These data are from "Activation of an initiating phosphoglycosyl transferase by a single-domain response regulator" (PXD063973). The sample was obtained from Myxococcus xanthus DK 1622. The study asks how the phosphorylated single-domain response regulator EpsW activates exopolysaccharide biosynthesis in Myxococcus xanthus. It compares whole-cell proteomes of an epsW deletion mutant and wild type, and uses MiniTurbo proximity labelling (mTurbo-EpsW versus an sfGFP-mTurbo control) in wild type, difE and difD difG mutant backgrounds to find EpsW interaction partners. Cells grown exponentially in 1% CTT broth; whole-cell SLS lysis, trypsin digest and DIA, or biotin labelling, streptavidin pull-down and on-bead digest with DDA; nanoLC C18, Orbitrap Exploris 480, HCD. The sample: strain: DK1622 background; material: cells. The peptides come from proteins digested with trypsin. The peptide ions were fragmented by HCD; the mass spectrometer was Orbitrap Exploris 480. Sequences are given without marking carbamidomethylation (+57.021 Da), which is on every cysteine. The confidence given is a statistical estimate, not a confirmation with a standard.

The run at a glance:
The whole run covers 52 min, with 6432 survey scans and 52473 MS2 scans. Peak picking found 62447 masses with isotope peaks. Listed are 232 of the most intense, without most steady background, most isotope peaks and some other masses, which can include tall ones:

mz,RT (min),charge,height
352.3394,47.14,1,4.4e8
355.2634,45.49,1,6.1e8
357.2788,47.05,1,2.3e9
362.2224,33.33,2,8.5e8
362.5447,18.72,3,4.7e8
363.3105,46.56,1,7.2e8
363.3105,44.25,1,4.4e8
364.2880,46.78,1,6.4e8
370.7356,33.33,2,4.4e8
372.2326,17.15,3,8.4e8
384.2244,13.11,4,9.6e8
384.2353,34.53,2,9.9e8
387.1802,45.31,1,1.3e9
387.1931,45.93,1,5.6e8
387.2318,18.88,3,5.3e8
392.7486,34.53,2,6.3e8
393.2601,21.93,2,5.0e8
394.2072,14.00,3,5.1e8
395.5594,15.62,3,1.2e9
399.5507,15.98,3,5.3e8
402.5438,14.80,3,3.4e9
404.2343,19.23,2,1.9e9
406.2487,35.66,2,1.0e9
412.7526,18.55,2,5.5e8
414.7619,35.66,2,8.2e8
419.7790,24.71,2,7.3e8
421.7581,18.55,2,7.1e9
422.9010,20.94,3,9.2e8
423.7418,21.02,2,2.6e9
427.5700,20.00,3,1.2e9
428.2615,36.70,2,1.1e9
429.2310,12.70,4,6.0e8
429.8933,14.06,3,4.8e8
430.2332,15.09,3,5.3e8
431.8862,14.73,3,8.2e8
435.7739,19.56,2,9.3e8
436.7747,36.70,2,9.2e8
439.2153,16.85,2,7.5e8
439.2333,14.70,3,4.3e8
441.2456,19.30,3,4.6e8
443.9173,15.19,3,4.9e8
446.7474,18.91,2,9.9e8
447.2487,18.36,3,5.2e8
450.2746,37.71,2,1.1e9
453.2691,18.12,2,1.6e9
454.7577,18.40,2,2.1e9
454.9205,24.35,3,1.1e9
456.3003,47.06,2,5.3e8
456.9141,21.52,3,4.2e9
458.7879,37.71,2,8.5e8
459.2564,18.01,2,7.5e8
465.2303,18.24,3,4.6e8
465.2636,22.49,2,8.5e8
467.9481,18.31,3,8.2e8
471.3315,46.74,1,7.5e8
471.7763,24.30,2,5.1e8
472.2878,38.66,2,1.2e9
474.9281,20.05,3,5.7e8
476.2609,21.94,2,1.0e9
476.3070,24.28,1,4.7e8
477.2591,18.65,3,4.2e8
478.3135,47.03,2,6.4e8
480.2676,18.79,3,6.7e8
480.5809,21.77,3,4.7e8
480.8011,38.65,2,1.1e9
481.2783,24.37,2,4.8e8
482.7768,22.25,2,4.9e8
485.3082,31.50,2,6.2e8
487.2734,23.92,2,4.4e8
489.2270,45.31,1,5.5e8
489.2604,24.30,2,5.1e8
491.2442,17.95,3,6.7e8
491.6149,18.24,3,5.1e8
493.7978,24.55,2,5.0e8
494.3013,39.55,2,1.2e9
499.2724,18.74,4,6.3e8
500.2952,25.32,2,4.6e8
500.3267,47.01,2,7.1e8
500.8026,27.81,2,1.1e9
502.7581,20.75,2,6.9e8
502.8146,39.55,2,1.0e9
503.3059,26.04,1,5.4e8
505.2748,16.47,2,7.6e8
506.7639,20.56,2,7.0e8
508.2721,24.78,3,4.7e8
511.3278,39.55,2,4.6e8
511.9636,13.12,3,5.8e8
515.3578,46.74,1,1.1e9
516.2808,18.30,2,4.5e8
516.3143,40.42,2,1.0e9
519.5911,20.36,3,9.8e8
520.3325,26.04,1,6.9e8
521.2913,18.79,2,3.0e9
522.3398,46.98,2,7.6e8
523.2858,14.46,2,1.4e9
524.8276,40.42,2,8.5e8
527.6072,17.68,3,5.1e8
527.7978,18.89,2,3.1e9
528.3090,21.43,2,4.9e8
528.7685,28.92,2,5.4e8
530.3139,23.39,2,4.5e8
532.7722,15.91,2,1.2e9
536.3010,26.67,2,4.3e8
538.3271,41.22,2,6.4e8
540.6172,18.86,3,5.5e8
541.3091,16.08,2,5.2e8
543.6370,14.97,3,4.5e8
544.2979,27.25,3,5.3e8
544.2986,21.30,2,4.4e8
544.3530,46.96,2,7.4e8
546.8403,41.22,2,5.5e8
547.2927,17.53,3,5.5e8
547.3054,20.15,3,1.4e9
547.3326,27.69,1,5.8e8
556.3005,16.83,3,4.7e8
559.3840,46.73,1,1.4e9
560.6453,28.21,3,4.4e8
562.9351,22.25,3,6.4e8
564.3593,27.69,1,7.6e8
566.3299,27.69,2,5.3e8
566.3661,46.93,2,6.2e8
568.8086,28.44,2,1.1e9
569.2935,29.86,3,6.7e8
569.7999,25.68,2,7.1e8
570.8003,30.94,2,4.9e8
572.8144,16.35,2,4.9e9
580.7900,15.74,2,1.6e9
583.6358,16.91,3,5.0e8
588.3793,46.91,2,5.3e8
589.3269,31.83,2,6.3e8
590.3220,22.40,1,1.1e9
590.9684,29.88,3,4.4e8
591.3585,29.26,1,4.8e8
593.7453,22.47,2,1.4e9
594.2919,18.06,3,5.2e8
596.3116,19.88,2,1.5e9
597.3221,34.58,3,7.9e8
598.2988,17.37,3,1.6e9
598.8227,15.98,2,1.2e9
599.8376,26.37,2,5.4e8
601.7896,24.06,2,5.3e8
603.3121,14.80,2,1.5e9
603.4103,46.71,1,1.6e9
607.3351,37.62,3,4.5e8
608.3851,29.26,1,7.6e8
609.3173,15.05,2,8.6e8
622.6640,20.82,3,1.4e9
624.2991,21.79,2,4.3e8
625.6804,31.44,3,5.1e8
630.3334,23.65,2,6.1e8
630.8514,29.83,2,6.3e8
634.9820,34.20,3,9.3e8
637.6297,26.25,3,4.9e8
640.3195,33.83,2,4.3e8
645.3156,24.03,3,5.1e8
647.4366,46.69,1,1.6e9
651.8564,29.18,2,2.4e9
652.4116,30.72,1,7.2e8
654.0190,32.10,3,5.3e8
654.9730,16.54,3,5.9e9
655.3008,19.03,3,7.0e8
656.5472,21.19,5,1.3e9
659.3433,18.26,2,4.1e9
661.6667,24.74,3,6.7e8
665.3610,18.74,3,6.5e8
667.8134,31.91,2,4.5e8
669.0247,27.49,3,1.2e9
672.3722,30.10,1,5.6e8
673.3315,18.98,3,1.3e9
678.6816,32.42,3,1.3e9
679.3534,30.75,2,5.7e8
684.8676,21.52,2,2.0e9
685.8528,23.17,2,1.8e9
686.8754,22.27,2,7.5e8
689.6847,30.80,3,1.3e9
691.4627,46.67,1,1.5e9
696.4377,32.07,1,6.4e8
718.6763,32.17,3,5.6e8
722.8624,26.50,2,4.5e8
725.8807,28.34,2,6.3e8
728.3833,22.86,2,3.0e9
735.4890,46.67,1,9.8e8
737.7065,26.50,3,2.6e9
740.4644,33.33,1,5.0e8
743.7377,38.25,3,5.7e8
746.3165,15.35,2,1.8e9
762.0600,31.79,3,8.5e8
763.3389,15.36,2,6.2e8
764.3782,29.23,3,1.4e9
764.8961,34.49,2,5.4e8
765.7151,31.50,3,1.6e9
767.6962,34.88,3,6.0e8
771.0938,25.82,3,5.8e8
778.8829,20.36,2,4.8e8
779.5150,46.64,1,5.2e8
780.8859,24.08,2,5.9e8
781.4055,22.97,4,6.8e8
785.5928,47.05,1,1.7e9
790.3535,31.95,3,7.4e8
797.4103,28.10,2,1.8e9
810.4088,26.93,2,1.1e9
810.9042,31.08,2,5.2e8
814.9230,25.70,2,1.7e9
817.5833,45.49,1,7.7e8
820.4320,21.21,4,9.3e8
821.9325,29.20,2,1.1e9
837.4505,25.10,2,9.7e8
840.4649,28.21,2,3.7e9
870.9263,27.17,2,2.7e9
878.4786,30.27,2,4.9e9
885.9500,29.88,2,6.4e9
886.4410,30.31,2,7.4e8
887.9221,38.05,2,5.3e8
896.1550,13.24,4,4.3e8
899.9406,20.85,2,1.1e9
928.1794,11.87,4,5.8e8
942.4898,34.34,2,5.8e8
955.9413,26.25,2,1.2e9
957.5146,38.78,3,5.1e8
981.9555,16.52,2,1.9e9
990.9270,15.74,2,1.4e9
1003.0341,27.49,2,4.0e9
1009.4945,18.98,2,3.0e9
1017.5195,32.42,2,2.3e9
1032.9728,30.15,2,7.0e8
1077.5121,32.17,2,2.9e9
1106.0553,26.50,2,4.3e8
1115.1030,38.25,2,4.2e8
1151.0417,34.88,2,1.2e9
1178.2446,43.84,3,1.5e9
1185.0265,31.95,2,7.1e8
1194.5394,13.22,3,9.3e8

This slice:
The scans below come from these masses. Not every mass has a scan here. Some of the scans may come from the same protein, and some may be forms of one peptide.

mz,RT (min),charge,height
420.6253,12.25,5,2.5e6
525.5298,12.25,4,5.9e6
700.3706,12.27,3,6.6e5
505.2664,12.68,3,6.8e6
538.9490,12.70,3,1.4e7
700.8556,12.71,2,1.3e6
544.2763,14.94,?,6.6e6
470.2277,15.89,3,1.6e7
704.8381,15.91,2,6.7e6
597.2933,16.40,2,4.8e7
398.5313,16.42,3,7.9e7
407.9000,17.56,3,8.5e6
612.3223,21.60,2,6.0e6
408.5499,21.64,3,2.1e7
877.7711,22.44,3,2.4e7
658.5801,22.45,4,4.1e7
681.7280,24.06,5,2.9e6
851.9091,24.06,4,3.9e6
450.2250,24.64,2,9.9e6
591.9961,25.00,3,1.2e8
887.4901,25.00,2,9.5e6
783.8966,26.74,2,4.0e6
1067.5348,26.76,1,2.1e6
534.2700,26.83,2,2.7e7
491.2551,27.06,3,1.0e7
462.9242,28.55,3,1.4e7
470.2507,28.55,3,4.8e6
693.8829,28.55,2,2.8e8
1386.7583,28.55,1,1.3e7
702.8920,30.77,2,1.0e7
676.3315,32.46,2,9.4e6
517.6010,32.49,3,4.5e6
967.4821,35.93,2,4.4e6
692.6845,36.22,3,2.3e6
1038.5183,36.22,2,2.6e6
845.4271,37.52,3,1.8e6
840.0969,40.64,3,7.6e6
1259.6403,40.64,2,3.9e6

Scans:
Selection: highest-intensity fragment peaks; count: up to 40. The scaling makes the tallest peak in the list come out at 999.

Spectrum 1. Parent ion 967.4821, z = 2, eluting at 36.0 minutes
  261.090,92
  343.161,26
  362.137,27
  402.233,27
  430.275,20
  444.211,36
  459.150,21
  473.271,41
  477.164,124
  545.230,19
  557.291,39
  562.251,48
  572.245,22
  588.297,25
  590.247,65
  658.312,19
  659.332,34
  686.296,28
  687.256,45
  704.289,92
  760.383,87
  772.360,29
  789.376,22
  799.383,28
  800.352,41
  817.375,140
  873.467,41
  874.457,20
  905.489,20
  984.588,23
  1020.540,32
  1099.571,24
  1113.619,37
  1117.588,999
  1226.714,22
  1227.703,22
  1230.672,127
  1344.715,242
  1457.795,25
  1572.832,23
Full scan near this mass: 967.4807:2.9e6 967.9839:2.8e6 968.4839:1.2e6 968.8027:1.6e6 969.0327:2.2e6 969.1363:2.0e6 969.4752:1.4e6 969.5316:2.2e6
Fragment ions:
y4 402.233
y5 +A 473.271
y6 +D 588.297
y7 +A 659.332
y8 +T 760.383
y9 +L 873.467
y10 +F 1020.540
y11 +P 1117.588
y12 +L 1230.672
y13 +N 1344.715
y14 +I 1457.795
y15 +D 1572.832
b2 +ME 261.090
b3 +T 362.137
b4 +D 477.164
b5 +I 590.247
b6 +N 704.289
b7 +L 817.375
y11-H2O 1099.571
b4-H2O 459.150
b7-NH3 800.352
a5 562.251
a7 789.376
DIN internal 343.161
TDIN internal 444.211
Proposed peptides:
#1 METDINLPFLTADATGPK (99%)
From: Chaperone protein DnaK (dnaK, Q1D7I0)

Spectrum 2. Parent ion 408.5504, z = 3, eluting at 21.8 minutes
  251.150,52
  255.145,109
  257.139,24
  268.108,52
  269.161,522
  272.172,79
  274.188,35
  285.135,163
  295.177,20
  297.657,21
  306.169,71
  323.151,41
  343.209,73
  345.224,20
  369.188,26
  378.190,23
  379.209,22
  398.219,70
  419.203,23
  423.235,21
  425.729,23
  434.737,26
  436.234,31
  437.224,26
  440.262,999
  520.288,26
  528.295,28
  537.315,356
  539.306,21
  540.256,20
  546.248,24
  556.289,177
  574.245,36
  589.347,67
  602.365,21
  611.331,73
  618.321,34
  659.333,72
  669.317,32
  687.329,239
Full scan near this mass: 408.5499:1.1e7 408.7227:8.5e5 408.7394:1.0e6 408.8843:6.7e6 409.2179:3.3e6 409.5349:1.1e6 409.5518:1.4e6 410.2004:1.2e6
Fragment ions:
y2 +PR 272.172
y3 +A 343.209
y4 +P 440.262
y5 +P 537.315
y5 2+ 269.161
b2 +FH 285.135
b3 +L 398.219
b5 +TG 556.289
b6 +M 687.329
y2-NH3 255.145
y4-NH3 423.235
y5-NH3 520.288
b6-H2O 669.317
a2 257.139
a5 528.295
a6 659.333
HL internal 251.150
Proposed peptides:
#1 FHLTGMPPAPR (99%)
From: Chaperone protein DnaK (dnaK, Q1D7I0)

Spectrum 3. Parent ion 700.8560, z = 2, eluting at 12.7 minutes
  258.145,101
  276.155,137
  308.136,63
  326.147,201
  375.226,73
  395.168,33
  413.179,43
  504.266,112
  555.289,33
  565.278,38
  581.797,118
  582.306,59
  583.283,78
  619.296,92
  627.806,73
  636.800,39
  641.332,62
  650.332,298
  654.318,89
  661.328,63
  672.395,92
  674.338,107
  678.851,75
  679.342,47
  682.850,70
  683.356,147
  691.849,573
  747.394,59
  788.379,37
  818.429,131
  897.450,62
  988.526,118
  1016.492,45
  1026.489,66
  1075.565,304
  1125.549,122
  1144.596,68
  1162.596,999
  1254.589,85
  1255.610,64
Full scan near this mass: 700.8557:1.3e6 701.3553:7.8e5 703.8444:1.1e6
Fragment ions:
y2 +EK 276.155
y3 +V 375.226
y4 +E 504.266
y5 +D 619.296
y6 +K 747.394
y7 +A 818.429
y9 +GL 988.526
y10 +S 1075.565
y11 +S 1162.596
y11 2+ 581.797
y12 2+ +H 650.332
b3 +THS 326.147
b4 +S 413.179
b6 +GL 583.283
b7 +A 654.318
b9 +KD 897.450
b10 +E 1026.489
b11 +V 1125.549
b12 +E 1254.589
b12 2+ 627.806
y2-H2O 258.145
y11-H2O 1144.596
y12-H2O 2+ 641.332
b3-H2O 308.136
b4-H2O 395.168
b6-H2O 565.278
a6 555.289
precursor-H2O 2+ 691.849
Proposed peptides:
#1 THSSGLAKDEVEK (99%)
From: Chaperone protein DnaK (dnaK, Q1D7I0)

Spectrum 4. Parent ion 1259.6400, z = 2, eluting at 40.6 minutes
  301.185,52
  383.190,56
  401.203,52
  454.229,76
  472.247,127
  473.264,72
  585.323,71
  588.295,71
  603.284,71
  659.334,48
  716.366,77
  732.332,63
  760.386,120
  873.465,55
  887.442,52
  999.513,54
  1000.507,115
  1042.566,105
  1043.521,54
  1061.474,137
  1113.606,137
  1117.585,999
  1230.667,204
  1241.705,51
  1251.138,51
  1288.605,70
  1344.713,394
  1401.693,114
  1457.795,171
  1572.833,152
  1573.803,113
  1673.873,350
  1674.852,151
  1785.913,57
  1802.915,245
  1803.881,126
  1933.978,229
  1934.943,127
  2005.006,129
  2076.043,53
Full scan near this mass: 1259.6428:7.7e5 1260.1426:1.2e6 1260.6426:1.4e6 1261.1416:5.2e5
Compared with scan 1, the neutral mass is about 584.32 Da heavier. The peaks in common include scan 1's y7, y8, y9, y11, y12, y13, y14 and y15. Moved by the same mass: that scan's b4 to 1061.474 (b10 here), b6 to 1288.605 (b12 here), b7 to 1401.693 (b13 here).
Fragment ions:
y3 +GPK 301.185
y5 +AT 473.264
y6 +D 588.295
y7 +A 659.334
y8 +T 760.386
y9 +L 873.465
y11 +PF 1117.585
y12 +L 1230.667
y13 +N 1344.713
y14 +I 1457.795
y15 +D 1572.833
y16 +T 1673.873
y17 +E 1802.915
y18 +M 1933.978
y19 +A 2005.006
y20 +A 2076.043
b6 585.323
b7 +M 716.366
b10 +ETD 1061.474
b12 +IN 1288.605
b13 +L 1401.693
y17-NH3 1785.913
precursor-NH3 2+ 1251.138
ELSA internal 401.203
Proposed peptides:
#1 IELSAAMETDINLPFLTADATGPK (99%)
From: Chaperone protein DnaK (dnaK, Q1D7I0)

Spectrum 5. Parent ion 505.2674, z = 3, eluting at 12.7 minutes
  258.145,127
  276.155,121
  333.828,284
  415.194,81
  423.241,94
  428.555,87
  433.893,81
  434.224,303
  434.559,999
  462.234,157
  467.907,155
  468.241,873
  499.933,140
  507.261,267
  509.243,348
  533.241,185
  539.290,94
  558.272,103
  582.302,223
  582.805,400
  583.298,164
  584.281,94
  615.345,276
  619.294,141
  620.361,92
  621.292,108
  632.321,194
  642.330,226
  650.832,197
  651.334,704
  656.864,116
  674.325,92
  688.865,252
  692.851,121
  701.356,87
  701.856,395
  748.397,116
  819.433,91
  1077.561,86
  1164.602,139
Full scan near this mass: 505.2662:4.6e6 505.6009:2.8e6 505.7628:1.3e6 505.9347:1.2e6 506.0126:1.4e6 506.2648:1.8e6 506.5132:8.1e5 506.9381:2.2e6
Fragment ions:
y2 +EK 276.155
y5 +DEV 619.294
y12 3+ 433.893
y2-H2O 258.145
Proposed peptides:
#1 ITHSSGLAKDEVEK (60%)
#2 something unlisted (40%)
From: Chaperone protein DnaK (dnaK, Q1D7I0), if the peptide is right

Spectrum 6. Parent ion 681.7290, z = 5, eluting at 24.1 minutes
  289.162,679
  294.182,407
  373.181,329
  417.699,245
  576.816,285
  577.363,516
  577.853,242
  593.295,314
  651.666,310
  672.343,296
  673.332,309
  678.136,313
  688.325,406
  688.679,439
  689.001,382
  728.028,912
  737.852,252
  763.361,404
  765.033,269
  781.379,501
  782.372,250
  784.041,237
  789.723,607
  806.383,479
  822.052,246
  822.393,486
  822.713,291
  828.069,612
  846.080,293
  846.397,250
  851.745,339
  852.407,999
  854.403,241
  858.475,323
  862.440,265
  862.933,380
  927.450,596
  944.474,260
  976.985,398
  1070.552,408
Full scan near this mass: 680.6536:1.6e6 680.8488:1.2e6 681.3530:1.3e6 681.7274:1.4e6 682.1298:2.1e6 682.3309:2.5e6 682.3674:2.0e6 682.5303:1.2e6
Fragment ions:
y2 +NR 289.162
y12 2+ 688.325
y13 2+ +V 737.852
y14 2+ +H 806.383
y15 2+ +I 862.933
y16 2+ +E 927.450
y17 2+ +V 976.985
y17 3+ 651.666
y19 3+ +TQ 728.028
y21 3+ +GQ 789.723
y22 3+ +D 828.069
y23 3+ +A 851.745
b5 593.295
b7 +ST 781.379
b8 +A 852.407
b7-H2O 763.361
b8-H2O 2+ 417.699
precursor-H2O 5+ 678.136
Proposed peptides:
#1 KSETFSTAADGQTQVEIHVLQGEREMAGDNR (90%)
From: Chaperone protein DnaK (dnaK, Q1D7I0)

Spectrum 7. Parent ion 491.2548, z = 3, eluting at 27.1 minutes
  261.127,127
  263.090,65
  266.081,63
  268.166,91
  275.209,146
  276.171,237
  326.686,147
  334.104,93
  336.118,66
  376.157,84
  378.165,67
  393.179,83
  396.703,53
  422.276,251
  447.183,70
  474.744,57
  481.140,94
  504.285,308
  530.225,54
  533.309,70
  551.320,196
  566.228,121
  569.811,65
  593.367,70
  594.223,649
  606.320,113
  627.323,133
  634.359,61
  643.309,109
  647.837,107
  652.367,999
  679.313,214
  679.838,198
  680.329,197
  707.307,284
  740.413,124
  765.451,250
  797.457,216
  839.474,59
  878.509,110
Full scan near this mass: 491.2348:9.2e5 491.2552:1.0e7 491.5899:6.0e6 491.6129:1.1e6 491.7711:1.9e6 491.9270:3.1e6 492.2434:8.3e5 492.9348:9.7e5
Fragment ions:
y2 +KK 275.209
y3 +F 422.276
y4 +E 551.320
y5 +T 652.367
y5 2+ 326.686
y6 +I 765.451
y9 2+ +DW(diox)L 606.320
y10 2+ +M(ox) 679.838
b2 +IM(ox) 261.127
b3 +D 376.157
b4 +W(diox) 594.223
b5 +L 707.307
y4-H2O 533.309
y5-H2O 634.359
y10-CH4SO 2+ 647.837
b4-CH4SO 530.225
b5-CH4SO 643.309
a4 566.228
a5 679.313
FK internal 276.171
DW(diox) internal 334.104
TEF internal 378.165
M(ox)DW(diox) internal 481.140
Proposed peptides:
#1 IM(ox)DW(diox)LITEFKK (90%)
From: Chaperone protein DnaK (dnaK, Q1D7I0)

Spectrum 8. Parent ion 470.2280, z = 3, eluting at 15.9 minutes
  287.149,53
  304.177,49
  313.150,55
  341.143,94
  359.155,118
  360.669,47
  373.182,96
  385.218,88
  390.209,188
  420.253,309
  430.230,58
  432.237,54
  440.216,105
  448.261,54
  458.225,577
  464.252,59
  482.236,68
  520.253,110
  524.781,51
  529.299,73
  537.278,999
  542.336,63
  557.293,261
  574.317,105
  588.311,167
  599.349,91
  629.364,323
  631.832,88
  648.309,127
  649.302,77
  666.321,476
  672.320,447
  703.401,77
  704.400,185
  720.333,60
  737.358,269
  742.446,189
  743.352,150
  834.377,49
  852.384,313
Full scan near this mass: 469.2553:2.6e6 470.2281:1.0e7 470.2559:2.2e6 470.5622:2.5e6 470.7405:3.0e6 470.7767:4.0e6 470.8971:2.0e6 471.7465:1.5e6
Fragment ions:
y3 +RQS 390.209
y4 +F 537.278
y5 +E 666.321
y6 +A 737.358
y7 +D 852.384
b3 +KDD 359.155
b4 +V 458.225
b5 +V 557.293
b6 +D 672.320
b7 +A 743.352
y3-NH3 373.182
y4-NH3 520.253
y5-H2O 648.309
y6-NH3 720.333
y6-NH3 2+ 360.669
y7-H2O 834.377
b3-H2O 341.143
b4-H2O 440.216
a4 430.230
a5 529.299
FR internal 304.177
FRQ internal 432.237
Proposed peptides:
#1 KDDVVDAEFRQS (99%)
From: Chaperone protein DnaK (dnaK, Q1D7I0)

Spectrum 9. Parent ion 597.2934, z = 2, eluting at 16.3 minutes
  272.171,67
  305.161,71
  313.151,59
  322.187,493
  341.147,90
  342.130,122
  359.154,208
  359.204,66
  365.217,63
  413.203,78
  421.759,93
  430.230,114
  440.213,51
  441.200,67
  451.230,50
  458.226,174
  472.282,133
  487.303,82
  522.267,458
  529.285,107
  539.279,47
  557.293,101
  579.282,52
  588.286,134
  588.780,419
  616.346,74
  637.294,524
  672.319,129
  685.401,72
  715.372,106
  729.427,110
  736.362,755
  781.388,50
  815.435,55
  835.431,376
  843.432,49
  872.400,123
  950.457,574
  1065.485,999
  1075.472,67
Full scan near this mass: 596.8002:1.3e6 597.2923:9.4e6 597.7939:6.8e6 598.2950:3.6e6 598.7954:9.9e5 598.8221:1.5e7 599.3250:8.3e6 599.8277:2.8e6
Compared with scan 8, the neutral mass is about 215.09 Da lighter. The peaks in common include that scan's b3, b4, b5 and b6. Shifted by that mass: scan 8's y4 to 322.187 (y2 here), y5 to 451.230 (y3 here), y6 to 522.267 (y4 here), y7 to 637.294 (y5 here).
Fragment ions:
y2 +FR 322.187
y3 +E 451.230
y4 +A 522.267
y5 +D 637.294
y6 +V 736.362
y7 +V 835.431
y8 +D 950.457
y9 +D 1065.485
b3 +KDD 359.154
b4 +V 458.226
b5 +V 557.293
b6 +D 672.319
b8 +AE 872.400
y2-NH3 305.161
b3-H2O 341.147
b3-NH3 342.130
b4-H2O 440.213
b4-NH3 441.200
b5-H2O 539.279
a4 430.230
precursor-H2O 2+ 588.286
precursor-NH3 2+ 588.780
Proposed peptides:
#1 KDDVVDAEFR (99%)
From: Chaperone protein DnaK (dnaK, Q1D7I0)

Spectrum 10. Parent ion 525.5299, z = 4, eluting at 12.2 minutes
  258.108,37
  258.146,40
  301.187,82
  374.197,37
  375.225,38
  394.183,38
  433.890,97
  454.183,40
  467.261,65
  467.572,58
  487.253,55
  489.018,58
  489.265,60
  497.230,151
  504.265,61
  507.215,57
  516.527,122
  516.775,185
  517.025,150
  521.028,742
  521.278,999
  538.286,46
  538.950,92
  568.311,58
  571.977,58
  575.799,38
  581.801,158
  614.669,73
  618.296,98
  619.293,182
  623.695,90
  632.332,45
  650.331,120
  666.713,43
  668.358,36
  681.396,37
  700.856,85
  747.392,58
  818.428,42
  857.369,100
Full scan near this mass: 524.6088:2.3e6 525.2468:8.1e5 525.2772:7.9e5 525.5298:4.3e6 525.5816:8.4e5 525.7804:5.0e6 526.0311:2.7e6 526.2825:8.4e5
Against scan 3, the neutral mass is about 698.39 Da heavier. Shared peaks include scan 3's y3, y4, y5, y6, y7, y11 2+ and y12 2+.
Fragment ions:
y3 +VEK 375.225
y4 +E 504.265
y5 +D 619.293
y6 +K 747.392
y6 2+ 374.197
y7 +A 818.428
y10 2+ +SGL 538.286
y11 2+ +S 581.801
y12 2+ +H 650.331
y12 3+ 433.890
y13 2+ +T 700.856
y13 3+ 467.572
y15 3+ +TI 538.950
y16 3+ +V 571.977
y17 3+ +K 614.669
b2 +EQ 258.108
y2-H2O 258.146
b4-H2O 467.261
b5-H2O 568.311
b6-H2O 681.396
b11-H2O 2+ 575.799
b12-H2O 2+ 632.332
precursor-H2O 4+ 521.028
precursor-NH3 4+ 521.278
Proposed peptides:
#1 EQKVTITHSSGLAKDEVEK (99%)
From: Chaperone protein DnaK (dnaK, Q1D7I0)

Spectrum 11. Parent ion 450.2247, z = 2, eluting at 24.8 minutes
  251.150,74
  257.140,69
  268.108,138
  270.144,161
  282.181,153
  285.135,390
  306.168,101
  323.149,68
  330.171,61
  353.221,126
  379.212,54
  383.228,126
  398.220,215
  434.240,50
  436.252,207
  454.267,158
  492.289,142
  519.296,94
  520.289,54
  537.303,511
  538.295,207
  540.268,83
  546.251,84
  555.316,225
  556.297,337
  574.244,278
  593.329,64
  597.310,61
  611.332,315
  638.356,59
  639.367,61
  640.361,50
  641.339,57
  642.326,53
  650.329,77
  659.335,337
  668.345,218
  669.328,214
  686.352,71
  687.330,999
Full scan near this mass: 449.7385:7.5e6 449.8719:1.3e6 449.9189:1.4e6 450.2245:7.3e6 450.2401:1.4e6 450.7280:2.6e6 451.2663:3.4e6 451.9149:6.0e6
Compared with scan 2, this peptide measures about 324.19 Da lighter. Shared peaks include scan 2's b2, b3, b5 and b6.
Fragment ions:
b2 +FH 285.135
b3 +L 398.220
b5 +TG 556.297
b6 +M 687.330
y6-H2O 597.310
b6-H2O 669.328
a2 257.140
a6 659.335
Proposed peptides:
#1 FHLTGMPP (90%)
From: Chaperone protein DnaK (dnaK, Q1D7I0)

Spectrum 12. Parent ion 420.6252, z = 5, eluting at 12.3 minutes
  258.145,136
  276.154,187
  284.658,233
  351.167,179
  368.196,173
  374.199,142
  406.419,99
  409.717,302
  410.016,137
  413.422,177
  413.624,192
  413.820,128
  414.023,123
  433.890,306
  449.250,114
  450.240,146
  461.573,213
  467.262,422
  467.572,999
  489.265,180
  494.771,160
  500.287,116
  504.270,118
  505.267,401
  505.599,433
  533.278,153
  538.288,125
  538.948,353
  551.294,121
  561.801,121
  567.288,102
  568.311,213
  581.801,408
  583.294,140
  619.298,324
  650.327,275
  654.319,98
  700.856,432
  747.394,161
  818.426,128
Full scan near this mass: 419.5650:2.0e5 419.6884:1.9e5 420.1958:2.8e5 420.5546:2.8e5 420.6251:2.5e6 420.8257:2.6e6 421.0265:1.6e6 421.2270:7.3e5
Same neutral mass as scan 10, in a different charge state and at about the same time. Shared peaks include scan 10's y7, y10 2+, y11 2+, y12 2+, y12 3+, y13 2+, y13 3+ and y15 3+.
Fragment ions:
y2 +EK 276.154
y4 +EV 504.270
y5 +D 619.298
y6 +K 747.394
y6 2+ 374.199
y7 +A 818.426
y7 2+ 409.717
y9 2+ +GL 494.771
y10 2+ +S 538.288
y11 2+ +S 581.801
y12 2+ +H 650.327
y12 3+ 433.890
y13 2+ +T 700.856
y13 3+ 467.572
y14 3+ +I 505.267
y15 3+ +T 538.948
y2-H2O 258.145
b3-H2O 368.196
b4-H2O 467.262
b5-H2O 568.311
b5-H2O 2+ 284.658
y14 3+ isotope 505.599
Proposed peptides:
#1 EQKVTITHSSGLAKDEVEK (99%)
From: Chaperone protein DnaK (dnaK, Q1D7I0)

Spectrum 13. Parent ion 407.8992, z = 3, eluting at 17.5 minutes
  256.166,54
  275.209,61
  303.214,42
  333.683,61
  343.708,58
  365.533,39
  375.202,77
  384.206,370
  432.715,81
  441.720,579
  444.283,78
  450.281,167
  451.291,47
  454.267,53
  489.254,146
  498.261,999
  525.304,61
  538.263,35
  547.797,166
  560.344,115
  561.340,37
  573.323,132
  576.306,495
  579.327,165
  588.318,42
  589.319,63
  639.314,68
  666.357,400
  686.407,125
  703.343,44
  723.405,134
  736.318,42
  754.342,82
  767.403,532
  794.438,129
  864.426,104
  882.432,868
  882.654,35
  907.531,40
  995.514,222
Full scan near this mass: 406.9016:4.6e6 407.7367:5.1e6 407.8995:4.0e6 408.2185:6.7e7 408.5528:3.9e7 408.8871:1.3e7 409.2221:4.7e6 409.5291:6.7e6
Fragment ions:
y2 +KK 275.209
y5 +GLD 560.344
y6 +Y 723.405
y7 +A 794.438
y8 +L 907.531
y8 2+ 454.267
y10 2+ +AA 525.304
Proposed peptides:
#1 TAAALAYGLDKK (90%)
From: Chaperone protein DnaK (dnaK, Q1D7I0)

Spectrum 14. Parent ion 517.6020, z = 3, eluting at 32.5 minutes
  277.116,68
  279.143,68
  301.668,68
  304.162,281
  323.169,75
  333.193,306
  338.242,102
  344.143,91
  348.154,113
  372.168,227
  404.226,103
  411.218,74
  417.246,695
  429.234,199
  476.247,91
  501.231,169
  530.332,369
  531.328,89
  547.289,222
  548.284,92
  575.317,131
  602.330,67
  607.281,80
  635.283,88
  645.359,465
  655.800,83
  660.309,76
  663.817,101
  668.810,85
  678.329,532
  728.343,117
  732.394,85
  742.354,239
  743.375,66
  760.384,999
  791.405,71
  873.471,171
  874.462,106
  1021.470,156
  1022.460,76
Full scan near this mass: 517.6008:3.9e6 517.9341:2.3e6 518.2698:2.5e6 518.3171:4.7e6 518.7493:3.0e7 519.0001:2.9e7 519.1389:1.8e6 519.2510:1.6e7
Fragment ions:
y2 +ER 304.162
y3 +I 417.246
y4 +L 530.332
y5 +D 645.359
y6 +D 760.384
y7 +I 873.471
b4 476.247
b5 +A 547.289
b6 +M 678.329
b7 +I 791.405
b9 +DD 1021.470
IDD internal 344.143
FEA internal 348.154
Proposed peptides:
#1 AKFEAMIDDLIER (99%)
From: Chaperone protein DnaK (dnaK, Q1D7I0)

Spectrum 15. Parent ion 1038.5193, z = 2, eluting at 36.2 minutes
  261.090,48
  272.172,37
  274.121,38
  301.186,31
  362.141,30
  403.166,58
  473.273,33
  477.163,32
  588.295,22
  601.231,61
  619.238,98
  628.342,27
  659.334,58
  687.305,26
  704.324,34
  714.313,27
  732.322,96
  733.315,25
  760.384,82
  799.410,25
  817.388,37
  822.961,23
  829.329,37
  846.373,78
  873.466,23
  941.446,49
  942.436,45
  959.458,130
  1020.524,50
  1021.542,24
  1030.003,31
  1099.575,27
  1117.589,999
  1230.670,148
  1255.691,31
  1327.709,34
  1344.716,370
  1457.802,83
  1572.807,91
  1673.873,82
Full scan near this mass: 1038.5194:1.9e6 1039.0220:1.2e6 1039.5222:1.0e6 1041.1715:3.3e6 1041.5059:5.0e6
Compared with scan 1, the neutral mass is about 142.07 Da heavier. Shared peaks include scan 1's y8, y9, y10, y11, y12, y13, y14 and y15. Moved by the same mass: that scan's b2 to 403.166 (b4 here), b4 to 619.238 (b6 here), b5 to 732.322 (b7 here), b6 to 846.373 (b8 here), b7 to 959.458 (b9 here).
Fragment ions:
y3 +GPK 301.186
y5 +AT 473.273
y6 +D 588.295
y7 +A 659.334
y8 +T 760.384
y9 +L 873.466
y10 +F 1020.524
y11 +P 1117.589
y12 +L 1230.670
y13 +N 1344.716
y14 +I 1457.802
y15 +D 1572.807
y16 +T 1673.873
b3 +AAM 274.121
b4 +E 403.166
b6 +TD 619.238
b7 +I 732.322
b8 +N 846.373
b9 +L 959.458
y11-H2O 1099.575
y13-NH3 1327.709
b6-H2O 601.231
b7-H2O 714.313
b8-NH3 829.329
b9-H2O 941.446
b9-NH3 942.436
a7 704.324
precursor-NH3 2+ 1030.003
ME internal 261.090
METD internal 477.163
Proposed peptides:
#1 AAMETDINLPFLTADATGPK (99%)
From: Chaperone protein DnaK (dnaK, Q1D7I0)

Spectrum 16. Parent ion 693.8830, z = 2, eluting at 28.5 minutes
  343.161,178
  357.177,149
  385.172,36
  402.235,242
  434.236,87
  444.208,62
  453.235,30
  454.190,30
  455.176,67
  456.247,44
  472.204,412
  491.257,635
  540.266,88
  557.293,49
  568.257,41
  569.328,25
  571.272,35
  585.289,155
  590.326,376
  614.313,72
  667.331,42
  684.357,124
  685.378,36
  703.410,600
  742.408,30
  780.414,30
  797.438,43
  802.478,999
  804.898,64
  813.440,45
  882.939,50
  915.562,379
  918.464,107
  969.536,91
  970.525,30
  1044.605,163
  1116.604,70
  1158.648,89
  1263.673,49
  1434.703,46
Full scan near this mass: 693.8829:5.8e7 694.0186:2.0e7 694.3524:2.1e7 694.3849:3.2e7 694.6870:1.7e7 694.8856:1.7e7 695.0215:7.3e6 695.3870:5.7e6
Fragment ions:
y4 434.236
y5 +G 491.257
y6 +V 590.326
y7 +L 703.410
y8 +V 802.478
y9 +I 915.562
y10 +E 1044.605
y11 +N 1158.648
b3 +DLN 343.161
b4 +E 472.204
b5 +I 585.289
b6 +V 684.357
b7 +L 797.438
b4-H2O 454.190
b4-NH3 455.176
b5-NH3 568.257
b6-NH3 667.331
b7-NH3 780.414
a4 444.208
a5 557.293
LNE internal 357.177
NEIV internal 456.247
Proposed peptides:
#1 DLNEIVLVGGTTR (99%)
From: Chaperone protein DnaK (dnaK, Q1D7I0)
Likely co-fragmented peptide: IMAGVDTEFFGVAKPDPSAK (3+, m/z 694.02): y4 402.235, y6 614.313, y7 742.408, y10 969.536, y11 1116.604, y12 1263.673

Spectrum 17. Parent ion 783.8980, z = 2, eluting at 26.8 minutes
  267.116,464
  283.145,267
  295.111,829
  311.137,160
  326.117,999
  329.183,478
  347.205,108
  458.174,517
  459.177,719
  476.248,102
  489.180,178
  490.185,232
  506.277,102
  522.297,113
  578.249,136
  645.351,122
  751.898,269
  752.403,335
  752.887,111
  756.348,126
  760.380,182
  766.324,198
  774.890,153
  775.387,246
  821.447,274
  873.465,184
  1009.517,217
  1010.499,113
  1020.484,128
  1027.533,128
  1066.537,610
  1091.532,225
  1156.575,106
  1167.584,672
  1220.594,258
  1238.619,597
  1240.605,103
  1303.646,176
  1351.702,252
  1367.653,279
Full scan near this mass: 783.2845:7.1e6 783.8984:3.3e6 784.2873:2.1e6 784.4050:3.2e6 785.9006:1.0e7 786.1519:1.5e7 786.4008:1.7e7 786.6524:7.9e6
Compared with scan 14, this peptide measures about 16.00 Da heavier. Shared peaks include that scan's b4, y5, y6 and y7.
Fragment ions:
y5 645.351
y6 +D 760.380
y7 +I 873.465
y8 +M(ox) 1020.484
y9 +A 1091.532
y10 +E 1220.594
y11 +F 1367.653
b3 +AKF 347.205
b4 +E 476.248
y9-CH4SO 1027.533
y10-CH4SO 1156.575
y11-CH4SO 1303.646
precursor-H2O 2+ 774.890
precursor-NH3 2+ 775.387
Proposed peptides:
#1 AKFEAM(ox)IDDLIER (99%)
From: Chaperone protein DnaK (dnaK, Q1D7I0)

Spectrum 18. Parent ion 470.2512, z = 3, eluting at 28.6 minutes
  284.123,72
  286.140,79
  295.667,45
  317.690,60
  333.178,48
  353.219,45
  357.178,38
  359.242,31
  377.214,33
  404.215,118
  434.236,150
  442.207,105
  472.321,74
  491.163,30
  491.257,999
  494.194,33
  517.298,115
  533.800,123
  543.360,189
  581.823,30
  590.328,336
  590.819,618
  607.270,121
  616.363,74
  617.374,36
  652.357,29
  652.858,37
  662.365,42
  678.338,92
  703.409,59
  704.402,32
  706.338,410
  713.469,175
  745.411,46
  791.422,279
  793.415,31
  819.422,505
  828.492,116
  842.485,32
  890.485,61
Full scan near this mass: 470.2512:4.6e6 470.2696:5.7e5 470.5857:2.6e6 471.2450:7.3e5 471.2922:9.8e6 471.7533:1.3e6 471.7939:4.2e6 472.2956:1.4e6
Against scan 16, the neutral mass is about 21.98 Da heavier. Shared peaks include that scan's y4, y5, y6 and y7. Shifted by that mass: that scan's b5 to 607.270, b6 to 706.338, b7 to 819.422.
Fragment ions:
y3 +TTR 377.214
y4 +G 434.236
y5 +G 491.257
y6 +V 590.328
y6 2+ 295.667
y7 +L 703.409
y10 2+ +E(na)IV 533.800
y11 2+ +N 590.819
b5 607.270
b6 +V 706.338
b7 +L 819.422
a7 791.422
Proposed peptides:
#1 DLNEIVLVGGTTR and a sodium ion in place of a proton (+21.982 Da), position not fixed by the fragments (90%)
From: Chaperone protein DnaK (dnaK, Q1D7I0)

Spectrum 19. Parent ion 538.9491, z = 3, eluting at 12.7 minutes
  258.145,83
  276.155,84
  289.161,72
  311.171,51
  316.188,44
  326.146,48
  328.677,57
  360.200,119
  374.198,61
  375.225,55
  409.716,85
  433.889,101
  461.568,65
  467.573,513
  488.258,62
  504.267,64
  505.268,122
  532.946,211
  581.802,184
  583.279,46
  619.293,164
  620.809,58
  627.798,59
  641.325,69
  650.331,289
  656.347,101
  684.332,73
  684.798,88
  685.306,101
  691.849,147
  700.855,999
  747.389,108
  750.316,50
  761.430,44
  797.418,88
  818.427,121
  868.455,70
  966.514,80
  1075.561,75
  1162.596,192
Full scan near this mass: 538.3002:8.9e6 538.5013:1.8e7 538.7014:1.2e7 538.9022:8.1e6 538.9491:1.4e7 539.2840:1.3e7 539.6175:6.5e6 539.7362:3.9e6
Relative to scan 3, the neutral mass is about 214.13 Da heavier. The two peak together, so the shorter may have broken off the longer in the ion source. Shared peaks include scan 3's y4, y5, y6, y7, y10, y11, y11 2+ and y12 2+. Shifted by that mass: that scan's b6 to 797.418 (b8 here), b7 to 868.455 (b9 here).
Fragment ions:
y2 +EK 276.155
y3 +V 375.225
y4 +E 504.267
y5 +D 619.293
y6 +K 747.389
y6 2+ 374.198
y7 +A 818.427
y7 2+ 409.716
y10 +SGL 1075.561
y11 +S 1162.596
y11 2+ 581.802
y12 2+ +H 650.331
y12 3+ 433.889
y13 2+ +T 700.855
y13 3+ 467.573
y14 3+ +I 505.268
b3 +TIT 316.188
b7 684.332
b8 +L 797.418
b9 +A 868.455
b12 2+ +KDE 620.809
y2-H2O 258.145
y12-H2O 2+ 641.325
y13-H2O 2+ 691.849
precursor-H2O 3+ 532.946
THS internal 326.146
Proposed peptides:
#1 TITHSSGLAKDEVEK (99%)
From: Chaperone protein DnaK (dnaK, Q1D7I0)

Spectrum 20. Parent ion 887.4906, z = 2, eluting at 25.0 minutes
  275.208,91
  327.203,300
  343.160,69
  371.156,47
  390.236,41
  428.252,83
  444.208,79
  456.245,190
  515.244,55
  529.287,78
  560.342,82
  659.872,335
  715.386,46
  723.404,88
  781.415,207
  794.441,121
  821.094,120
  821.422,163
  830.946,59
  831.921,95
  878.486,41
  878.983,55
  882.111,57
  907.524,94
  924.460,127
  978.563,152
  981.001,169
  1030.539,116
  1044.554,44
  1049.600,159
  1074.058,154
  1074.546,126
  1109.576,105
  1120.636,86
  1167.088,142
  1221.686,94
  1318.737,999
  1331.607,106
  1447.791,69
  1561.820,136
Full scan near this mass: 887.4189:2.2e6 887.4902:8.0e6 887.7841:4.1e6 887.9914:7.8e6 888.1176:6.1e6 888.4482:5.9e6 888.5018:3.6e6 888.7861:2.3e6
Relative to scan 13, the neutral mass is about 552.29 Da heavier. Recurring here: that scan's y2, y5, y6, y7 and y8.
Fragment ions:
y2 +KK 275.208
y3 +D 390.236
y5 +GL 560.342
y6 +Y 723.404
y7 +A 794.441
y8 +L 907.524
y9 +A 978.563
y10 +A 1049.600
y11 +A 1120.636
y12 +T 1221.686
y13 +P 1318.737
y13 2+ 659.872
y14 +E 1447.791
y15 +N 1561.820
y15 2+ 781.415
y16 2+ +V 830.946
b3 +IVN 327.203
b4 +E 456.245
y14-H2O 2+ 715.386
a4 428.252
precursor-H2O 2+ 878.486
precursor-NH3 2+ 878.983
VNE internal 343.160
Proposed peptides:
#1 IVNEPTAAALAYGLDKK (99%)
From: Chaperone protein DnaK (dnaK, Q1D7I0)

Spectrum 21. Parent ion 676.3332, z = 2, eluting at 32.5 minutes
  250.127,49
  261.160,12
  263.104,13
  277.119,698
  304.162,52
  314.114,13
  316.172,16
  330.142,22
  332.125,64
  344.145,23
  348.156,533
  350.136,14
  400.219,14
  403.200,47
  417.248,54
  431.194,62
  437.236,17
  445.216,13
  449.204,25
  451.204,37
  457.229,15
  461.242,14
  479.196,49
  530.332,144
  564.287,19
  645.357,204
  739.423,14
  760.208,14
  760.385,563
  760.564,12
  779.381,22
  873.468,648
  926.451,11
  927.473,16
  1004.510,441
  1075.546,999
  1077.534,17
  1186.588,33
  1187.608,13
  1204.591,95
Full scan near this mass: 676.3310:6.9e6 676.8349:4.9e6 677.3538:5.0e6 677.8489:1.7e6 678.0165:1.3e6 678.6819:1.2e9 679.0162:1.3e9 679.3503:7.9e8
Against scan 14, this peptide measures about 199.13 Da lighter. The peaks in common include scan 14's y2, y3, y4, y5, y6 and y7. Moved by the same mass: that scan's b4 to 277.119 (b2 here), b5 to 348.156 (b3 here), b6 to 479.196 (b4 here).
Fragment ions:
y2 +ER 304.162
y3 +I 417.248
y4 +L 530.332
y5 +D 645.357
y6 +D 760.385
y7 +I 873.468
y7 2+ 437.236
y8 +M 1004.510
y9 +A 1075.546
y10 +E 1204.591
b2 +FE 277.119
b3 +A 348.156
b4 +M 479.196
y3-NH3 400.219
y10-H2O 1186.588
b3-H2O 330.142
a4 451.204
EAM-H2O internal 314.114
AMI internal 316.172
EAM internal 332.125
IDD internal 344.145
AMID internal 431.194
IDDL internal 457.229
Proposed peptides:
#1 FEAMIDDLIER (99%)
From: Chaperone protein DnaK (dnaK, Q1D7I0)

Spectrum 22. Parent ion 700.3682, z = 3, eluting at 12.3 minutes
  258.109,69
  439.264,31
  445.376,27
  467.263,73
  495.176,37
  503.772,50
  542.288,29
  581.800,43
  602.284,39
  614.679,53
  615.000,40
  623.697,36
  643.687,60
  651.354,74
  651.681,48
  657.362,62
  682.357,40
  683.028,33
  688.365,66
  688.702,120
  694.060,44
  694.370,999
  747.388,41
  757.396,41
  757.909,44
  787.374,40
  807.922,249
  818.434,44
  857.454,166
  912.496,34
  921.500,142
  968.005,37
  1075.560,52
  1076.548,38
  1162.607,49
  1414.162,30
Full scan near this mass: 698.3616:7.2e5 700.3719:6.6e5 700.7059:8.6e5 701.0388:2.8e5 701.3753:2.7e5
Same neutral mass as scan 12, at another charge and at about the same time. Shared peaks include scan 12's y6, y7 and y11 2+.
Fragment ions:
y6 747.388
y7 +A 818.434
y10 +SGL 1075.560
y11 +S 1162.607
y11 2+ 581.800
y14 2+ +ITH 757.396
y15 2+ +T 807.922
y16 2+ +V 857.454
y17 2+ +K 921.500
y18 3+ +Q 657.362
b2 +EQ 258.109
b4-H2O 467.263
b9-H2O 2+ 503.772
b18-H2O 2+ 968.005
precursor-H2O 3+ 694.370
Proposed peptides:
#1 EQKVTITHSSGLAKDEVEK (99%)
From: Chaperone protein DnaK (dnaK, Q1D7I0)

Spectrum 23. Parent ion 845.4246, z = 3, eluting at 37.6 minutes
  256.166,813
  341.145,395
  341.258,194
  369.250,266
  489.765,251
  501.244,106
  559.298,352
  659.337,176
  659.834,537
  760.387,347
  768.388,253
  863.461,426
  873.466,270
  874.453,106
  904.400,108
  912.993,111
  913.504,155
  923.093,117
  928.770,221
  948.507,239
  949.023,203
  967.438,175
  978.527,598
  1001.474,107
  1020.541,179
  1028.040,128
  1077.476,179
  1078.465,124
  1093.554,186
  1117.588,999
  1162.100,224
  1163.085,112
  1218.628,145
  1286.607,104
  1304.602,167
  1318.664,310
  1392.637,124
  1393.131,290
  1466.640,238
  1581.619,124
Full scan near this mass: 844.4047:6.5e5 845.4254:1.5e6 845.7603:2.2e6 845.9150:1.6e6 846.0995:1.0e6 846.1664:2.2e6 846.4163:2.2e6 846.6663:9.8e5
Relative to scan 4, the neutral mass is about 15.99 Da heavier. Shared peaks include that scan's y7, y8, y9 and y11. Shifted by that mass: that scan's b10 to 1077.476, b12 to 1304.602.
Fragment ions:
y7 659.337
y8 +T 760.387
y9 +L 873.466
y10 +F 1020.541
y11 +P 1117.588
y11 2+ 559.298
b10 1077.476
b12 +IN 1304.602
Proposed peptides:
#1 IELSAAM(ox)ETDINLPFLTADATGPK (90%)
From: Chaperone protein DnaK (dnaK, Q1D7I0)
Likely co-fragmented peptide: LAALLDPDSFEEFDKELEPQDPLGFSDSKK (4+, m/z 845.91): b3 256.166, b4 369.250, y7 768.388, y9 978.527, y10 1093.554, y12 1318.664

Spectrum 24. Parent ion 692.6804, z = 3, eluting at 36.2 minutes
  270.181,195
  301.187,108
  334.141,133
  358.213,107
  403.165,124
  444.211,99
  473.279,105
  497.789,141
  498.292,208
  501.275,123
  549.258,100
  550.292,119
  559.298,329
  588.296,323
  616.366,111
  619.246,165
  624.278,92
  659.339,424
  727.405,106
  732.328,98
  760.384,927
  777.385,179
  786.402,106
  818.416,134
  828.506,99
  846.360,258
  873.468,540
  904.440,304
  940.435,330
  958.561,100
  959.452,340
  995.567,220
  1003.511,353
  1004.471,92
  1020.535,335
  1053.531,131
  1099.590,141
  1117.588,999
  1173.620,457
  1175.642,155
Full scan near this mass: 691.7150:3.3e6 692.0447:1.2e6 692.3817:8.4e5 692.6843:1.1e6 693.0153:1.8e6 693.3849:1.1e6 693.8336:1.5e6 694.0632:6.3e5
The same neutral mass as scan 15, in a different charge state and at about the same time. Shared peaks include that scan's y3, y5, y6, y7, y8, y9, y10 and y11.
Fragment ions:
y3 +GPK 301.187
y5 +AT 473.279
y6 +D 588.296
y7 +A 659.339
y8 +T 760.384
y9 +L 873.468
y10 +F 1020.535
y11 +P 1117.588
y11 2+ 559.298
b4 403.165
b6 +TD 619.246
b7 +I 732.328
b8 +N 846.360
b9 +L 959.452
y10-NH3 1003.511
y11-H2O 1099.590
y11-H2O 2+ 550.292
LPF internal 358.213
TDIN internal 444.211
Proposed peptides:
#1 AAMETDINLPFLTADATGPK (99%)
From: Chaperone protein DnaK (dnaK, Q1D7I0)

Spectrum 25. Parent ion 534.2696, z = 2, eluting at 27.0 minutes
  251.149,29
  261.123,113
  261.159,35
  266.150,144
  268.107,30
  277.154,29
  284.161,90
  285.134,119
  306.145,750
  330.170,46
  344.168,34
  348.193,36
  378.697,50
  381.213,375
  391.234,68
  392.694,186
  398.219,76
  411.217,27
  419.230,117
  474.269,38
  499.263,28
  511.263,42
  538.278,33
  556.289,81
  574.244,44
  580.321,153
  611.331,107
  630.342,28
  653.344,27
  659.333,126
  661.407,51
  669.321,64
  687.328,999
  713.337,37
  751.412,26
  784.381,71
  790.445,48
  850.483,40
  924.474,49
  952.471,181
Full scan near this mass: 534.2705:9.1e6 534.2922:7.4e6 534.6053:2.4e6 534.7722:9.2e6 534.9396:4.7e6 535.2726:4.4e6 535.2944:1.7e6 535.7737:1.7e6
Relative to scan 2, this peptide measures about 156.10 Da lighter. Shared peaks include that scan's b2, b3, b5 and b6. Moved by the same mass: that scan's y4 to 284.161 (y3 here), y5 to 381.213 (y4 here).
Fragment ions:
y3 +PAP 284.161
y4 +P 381.213
b2 +FH 285.134
b3 +L 398.219
b4 +T 499.263
b5 +G 556.289
b6 +M 687.328
b6 2+ 344.168
b7 +P 784.381
b7 2+ 392.694
b9 +PA 952.471
y3-H2O 266.150
b5-H2O 538.278
b6-H2O 669.321
a6 659.333
a9 924.474
HL internal 251.149
Proposed peptides:
#1 FHLTGMPPAP (99%)
From: Chaperone protein DnaK (dnaK, Q1D7I0)

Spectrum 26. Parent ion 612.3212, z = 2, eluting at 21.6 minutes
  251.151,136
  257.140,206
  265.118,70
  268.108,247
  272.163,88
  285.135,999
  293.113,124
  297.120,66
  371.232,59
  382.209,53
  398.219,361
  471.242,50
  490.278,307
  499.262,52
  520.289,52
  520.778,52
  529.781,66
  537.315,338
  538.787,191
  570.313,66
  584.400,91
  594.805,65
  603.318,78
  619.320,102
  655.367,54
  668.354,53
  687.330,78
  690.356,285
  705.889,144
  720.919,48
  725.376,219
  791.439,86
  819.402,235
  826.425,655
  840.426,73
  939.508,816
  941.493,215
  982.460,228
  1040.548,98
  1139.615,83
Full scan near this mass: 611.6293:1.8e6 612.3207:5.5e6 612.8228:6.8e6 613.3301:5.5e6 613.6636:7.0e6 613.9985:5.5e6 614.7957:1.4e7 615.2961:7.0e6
Same neutral mass as scan 2, in a different charge state and at about the same time. The peaks in common include that scan's b2, b3, b6 and y5.
Fragment ions:
y5 537.315
y6 +M 668.354
y7 +G 725.376
y8 +T 826.425
y9 +L 939.508
y10 2+ +H 538.787
b2 +FH 285.135
b3 +L 398.219
b4 +T 499.262
b6 +GM 687.330
y5-NH3 520.289
y10-H2O 2+ 529.781
a2 257.140
precursor-H2O 2+ 603.318
HL internal 251.151
LTG internal 272.163
Proposed peptides:
#1 FHLTGMPPAPR (99%)
From: Chaperone protein DnaK (dnaK, Q1D7I0)
Likely co-fragmented peptide: ELYEAEPAFR (2+, m/z 612.80): y4 490.278, y5 619.320, y6 690.356, y7 819.402, y8 982.460

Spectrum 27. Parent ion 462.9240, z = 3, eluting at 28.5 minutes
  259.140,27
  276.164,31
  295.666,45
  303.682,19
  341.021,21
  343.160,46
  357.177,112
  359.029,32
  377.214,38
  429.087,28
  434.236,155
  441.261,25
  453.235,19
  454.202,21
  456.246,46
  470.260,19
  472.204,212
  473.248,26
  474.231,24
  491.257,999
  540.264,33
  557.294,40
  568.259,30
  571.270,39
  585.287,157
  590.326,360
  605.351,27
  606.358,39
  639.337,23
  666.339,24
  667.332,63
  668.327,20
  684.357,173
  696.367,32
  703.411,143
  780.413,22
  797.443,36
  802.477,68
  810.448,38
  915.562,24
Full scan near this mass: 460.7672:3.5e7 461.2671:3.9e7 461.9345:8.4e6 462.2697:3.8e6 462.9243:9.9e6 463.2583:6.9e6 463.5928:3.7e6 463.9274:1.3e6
The same neutral mass as scan 16, at another charge and at about the same time. Shared peaks include that scan's b6, b7, y4, y5, y6, y7, y8 and y9.
Fragment ions:
y2 +TR 276.164
y3 +T 377.214
y4 +G 434.236
y5 +G 491.257
y6 +V 590.326
y6 2+ 295.666
y7 +L 703.411
y8 +V 802.477
y9 +I 915.562
b3 +DLN 343.160
b4 +E 472.204
b5 +I 585.287
b6 +V 684.357
b7 +L 797.443
y2-NH3 259.140
y5-H2O 473.248
y5-NH3 474.231
b5-NH3 568.259
b6-H2O 666.339
b6-NH3 667.332
b7-NH3 780.413
a5 557.294
LNE internal 357.177
NEIV internal 456.246
LNEI internal 470.260
Proposed peptides:
#1 DLNEIVLVGGTTR (99%)
From: Chaperone protein DnaK (dnaK, Q1D7I0)

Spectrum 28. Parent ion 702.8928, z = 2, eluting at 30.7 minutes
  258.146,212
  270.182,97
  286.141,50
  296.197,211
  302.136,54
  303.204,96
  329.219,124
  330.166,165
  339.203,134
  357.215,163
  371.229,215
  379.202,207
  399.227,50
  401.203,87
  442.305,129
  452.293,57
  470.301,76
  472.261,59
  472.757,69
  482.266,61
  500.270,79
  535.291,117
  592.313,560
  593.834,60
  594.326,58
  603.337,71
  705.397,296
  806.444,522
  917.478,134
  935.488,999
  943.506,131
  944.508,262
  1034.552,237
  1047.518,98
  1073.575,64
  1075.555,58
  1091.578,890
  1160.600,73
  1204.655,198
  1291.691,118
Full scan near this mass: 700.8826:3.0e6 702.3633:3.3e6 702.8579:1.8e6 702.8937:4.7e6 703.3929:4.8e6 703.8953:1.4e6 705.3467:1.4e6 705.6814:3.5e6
Fragment ions:
y3 +MTK 379.202
y5 +GV 535.291
y6 +G 592.313
y7 +L 705.397
y8 +T 806.444
y9 +E 935.488
y10 +V 1034.552
y11 +G 1091.578
y12 +L 1204.655
y13 +S 1291.691
b4 371.229
b5 +V 470.301
y9-H2O 917.478
y11-H2O 1073.575
y12-H2O 2+ 593.834
y12-NH3 2+ 594.326
b3-H2O 296.197
a5 442.305
SLG internal 258.146
LGV internal 270.182
GVE internal 286.141
VET internal 330.166
SLGV internal 357.215
LGVE internal 399.227
ETLG internal 401.203
Proposed peptides:
#1 LSLGVETLGGVMTK (99%)
From: Chaperone protein DnaK (dnaK, Q1D7I0)

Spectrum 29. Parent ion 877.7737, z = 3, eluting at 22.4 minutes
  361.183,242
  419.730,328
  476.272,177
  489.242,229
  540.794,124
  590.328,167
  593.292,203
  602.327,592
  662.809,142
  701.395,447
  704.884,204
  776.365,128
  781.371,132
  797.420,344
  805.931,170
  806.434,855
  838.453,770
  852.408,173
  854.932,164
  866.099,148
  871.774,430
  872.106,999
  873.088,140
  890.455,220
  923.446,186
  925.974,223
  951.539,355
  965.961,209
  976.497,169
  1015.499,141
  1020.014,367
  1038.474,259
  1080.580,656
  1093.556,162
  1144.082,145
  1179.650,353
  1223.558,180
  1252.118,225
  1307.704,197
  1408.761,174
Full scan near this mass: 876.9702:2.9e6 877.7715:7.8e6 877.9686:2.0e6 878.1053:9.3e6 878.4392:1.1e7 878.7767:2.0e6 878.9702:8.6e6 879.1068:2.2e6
Against scan 6, the neutral mass is about 773.31 Da lighter. Recurring here: that scan's b5, b7 and b8. Moved by the same mass, divided by the ion's charge: that scan's y14 2+ to 419.730 (y7 2+ here), y15 2+ to 476.272 (y8 2+ here), y16 2+ to 540.794 (y9 2+ here), y17 2+ to 590.328 (y10 2+ here).
Fragment ions:
y3 +GER 361.183
y4 +Q 489.242
y5 +L 602.327
y6 +V 701.395
y7 +H 838.453
y7 2+ 419.730
y8 +I 951.539
y8 2+ 476.272
y9 +E 1080.580
y9 2+ 540.794
y10 +V 1179.650
y10 2+ 590.328
y11 +Q 1307.704
y12 +T 1408.761
y12 2+ 704.884
y14 2+ +GQ 797.420
y15 2+ +D 854.932
y16 2+ +A 890.455
y17 2+ +A 925.974
y18 2+ +T 976.497
y19 2+ +S 1020.014
y20 2+ +F 1093.556
y21 2+ +T 1144.082
y23 2+ +SE 1252.118
b5 593.292
b7 +ST 781.371
b8 +A 852.408
b9 +A 923.446
b10 +D 1038.474
b12 +GQ 1223.558
b13 2+ +T 662.809
b15 2+ +QV 776.365
b18 2+ +EIH 965.961
b19 2+ +V 1015.499
precursor-H2O 3+ 871.774
precursor-NH3 3+ 872.106
Proposed peptides:
#1 KSETFSTAADGQTQVEIHVLQGER (99%)
From: Chaperone protein DnaK (dnaK, Q1D7I0)

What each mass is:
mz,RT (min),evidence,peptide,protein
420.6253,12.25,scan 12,EQKVTITHSSGLAKDEVEK,dnaK
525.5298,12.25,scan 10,EQKVTITHSSGLAKDEVEK,dnaK
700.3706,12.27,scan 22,EQKVTITHSSGLAKDEVEK,dnaK
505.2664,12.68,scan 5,ITHSSGLAKDEVEK (uncertain),"dnaK, if the peptide is right"
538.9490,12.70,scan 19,TITHSSGLAKDEVEK,dnaK
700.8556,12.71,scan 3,THSSGLAKDEVEK,dnaK
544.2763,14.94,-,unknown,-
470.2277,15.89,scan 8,KDDVVDAEFRQS,dnaK
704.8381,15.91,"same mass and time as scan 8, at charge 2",KDDVVDAEFRQS,dnaK
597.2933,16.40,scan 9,KDDVVDAEFR,dnaK
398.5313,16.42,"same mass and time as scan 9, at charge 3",KDDVVDAEFR,dnaK
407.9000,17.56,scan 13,TAAALAYGLDKK,dnaK
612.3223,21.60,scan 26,FHLTGMPPAPR,dnaK
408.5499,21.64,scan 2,FHLTGMPPAPR,dnaK
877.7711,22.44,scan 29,KSETFSTAADGQTQVEIHVLQGER,dnaK
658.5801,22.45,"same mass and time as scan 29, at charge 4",KSETFSTAADGQTQVEIHVLQGER,dnaK
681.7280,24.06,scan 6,KSETFSTAADGQTQVEIHVLQGEREMAGDNR,dnaK
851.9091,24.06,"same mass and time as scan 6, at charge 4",KSETFSTAADGQTQVEIHVLQGEREMAGDNR,dnaK
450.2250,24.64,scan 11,FHLTGMPP,dnaK
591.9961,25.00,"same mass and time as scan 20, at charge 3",IVNEPTAAALAYGLDKK,dnaK
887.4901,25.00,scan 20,IVNEPTAAALAYGLDKK,dnaK
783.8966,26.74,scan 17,AKFEAM(ox)IDDLIER,dnaK
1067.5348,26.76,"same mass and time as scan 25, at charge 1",FHLTGMPPAP,dnaK
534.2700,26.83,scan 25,FHLTGMPPAP,dnaK
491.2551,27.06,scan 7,IM(ox)DW(diox)LITEFKK,dnaK
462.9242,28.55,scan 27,DLNEIVLVGGTTR,dnaK
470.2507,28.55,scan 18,DLNEIVLVGGTTR with a sodium ion in place of a proton (+21.982 Da) (unlocalised),dnaK
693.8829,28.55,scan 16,DLNEIVLVGGTTR,dnaK
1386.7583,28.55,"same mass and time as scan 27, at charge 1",DLNEIVLVGGTTR,dnaK
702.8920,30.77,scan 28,LSLGVETLGGVMTK,dnaK
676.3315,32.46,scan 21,FEAMIDDLIER,dnaK
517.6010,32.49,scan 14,AKFEAMIDDLIER,dnaK
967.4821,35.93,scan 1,METDINLPFLTADATGPK,dnaK
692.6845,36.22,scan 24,AAMETDINLPFLTADATGPK,dnaK
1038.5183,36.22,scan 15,AAMETDINLPFLTADATGPK,dnaK
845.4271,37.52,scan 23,IELSAAM(ox)ETDINLPFLTADATGPK,dnaK
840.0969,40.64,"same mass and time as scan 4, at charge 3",IELSAAMETDINLPFLTADATGPK,dnaK
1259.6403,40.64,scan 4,IELSAAMETDINLPFLTADATGPK,dnaK

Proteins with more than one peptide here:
- Scans 1, 2, 3, 4, 6, 7, 8, 9, 10, 11, 12, 13, 14, 15, 16, 17, 18, 19, 20, 21, 22, 23, 24, 25, 26, 27, 28 and 29: 20 peptides of Chaperone protein DnaK (dnaK, Q1D7I0). These scans cover residues 166-182, 229-239, 264-287, 296-308, 326-338, 390-403, 415-445, 450-460, 489-507 and 625-636 of its 636 residues. Scan 5 may belong here too.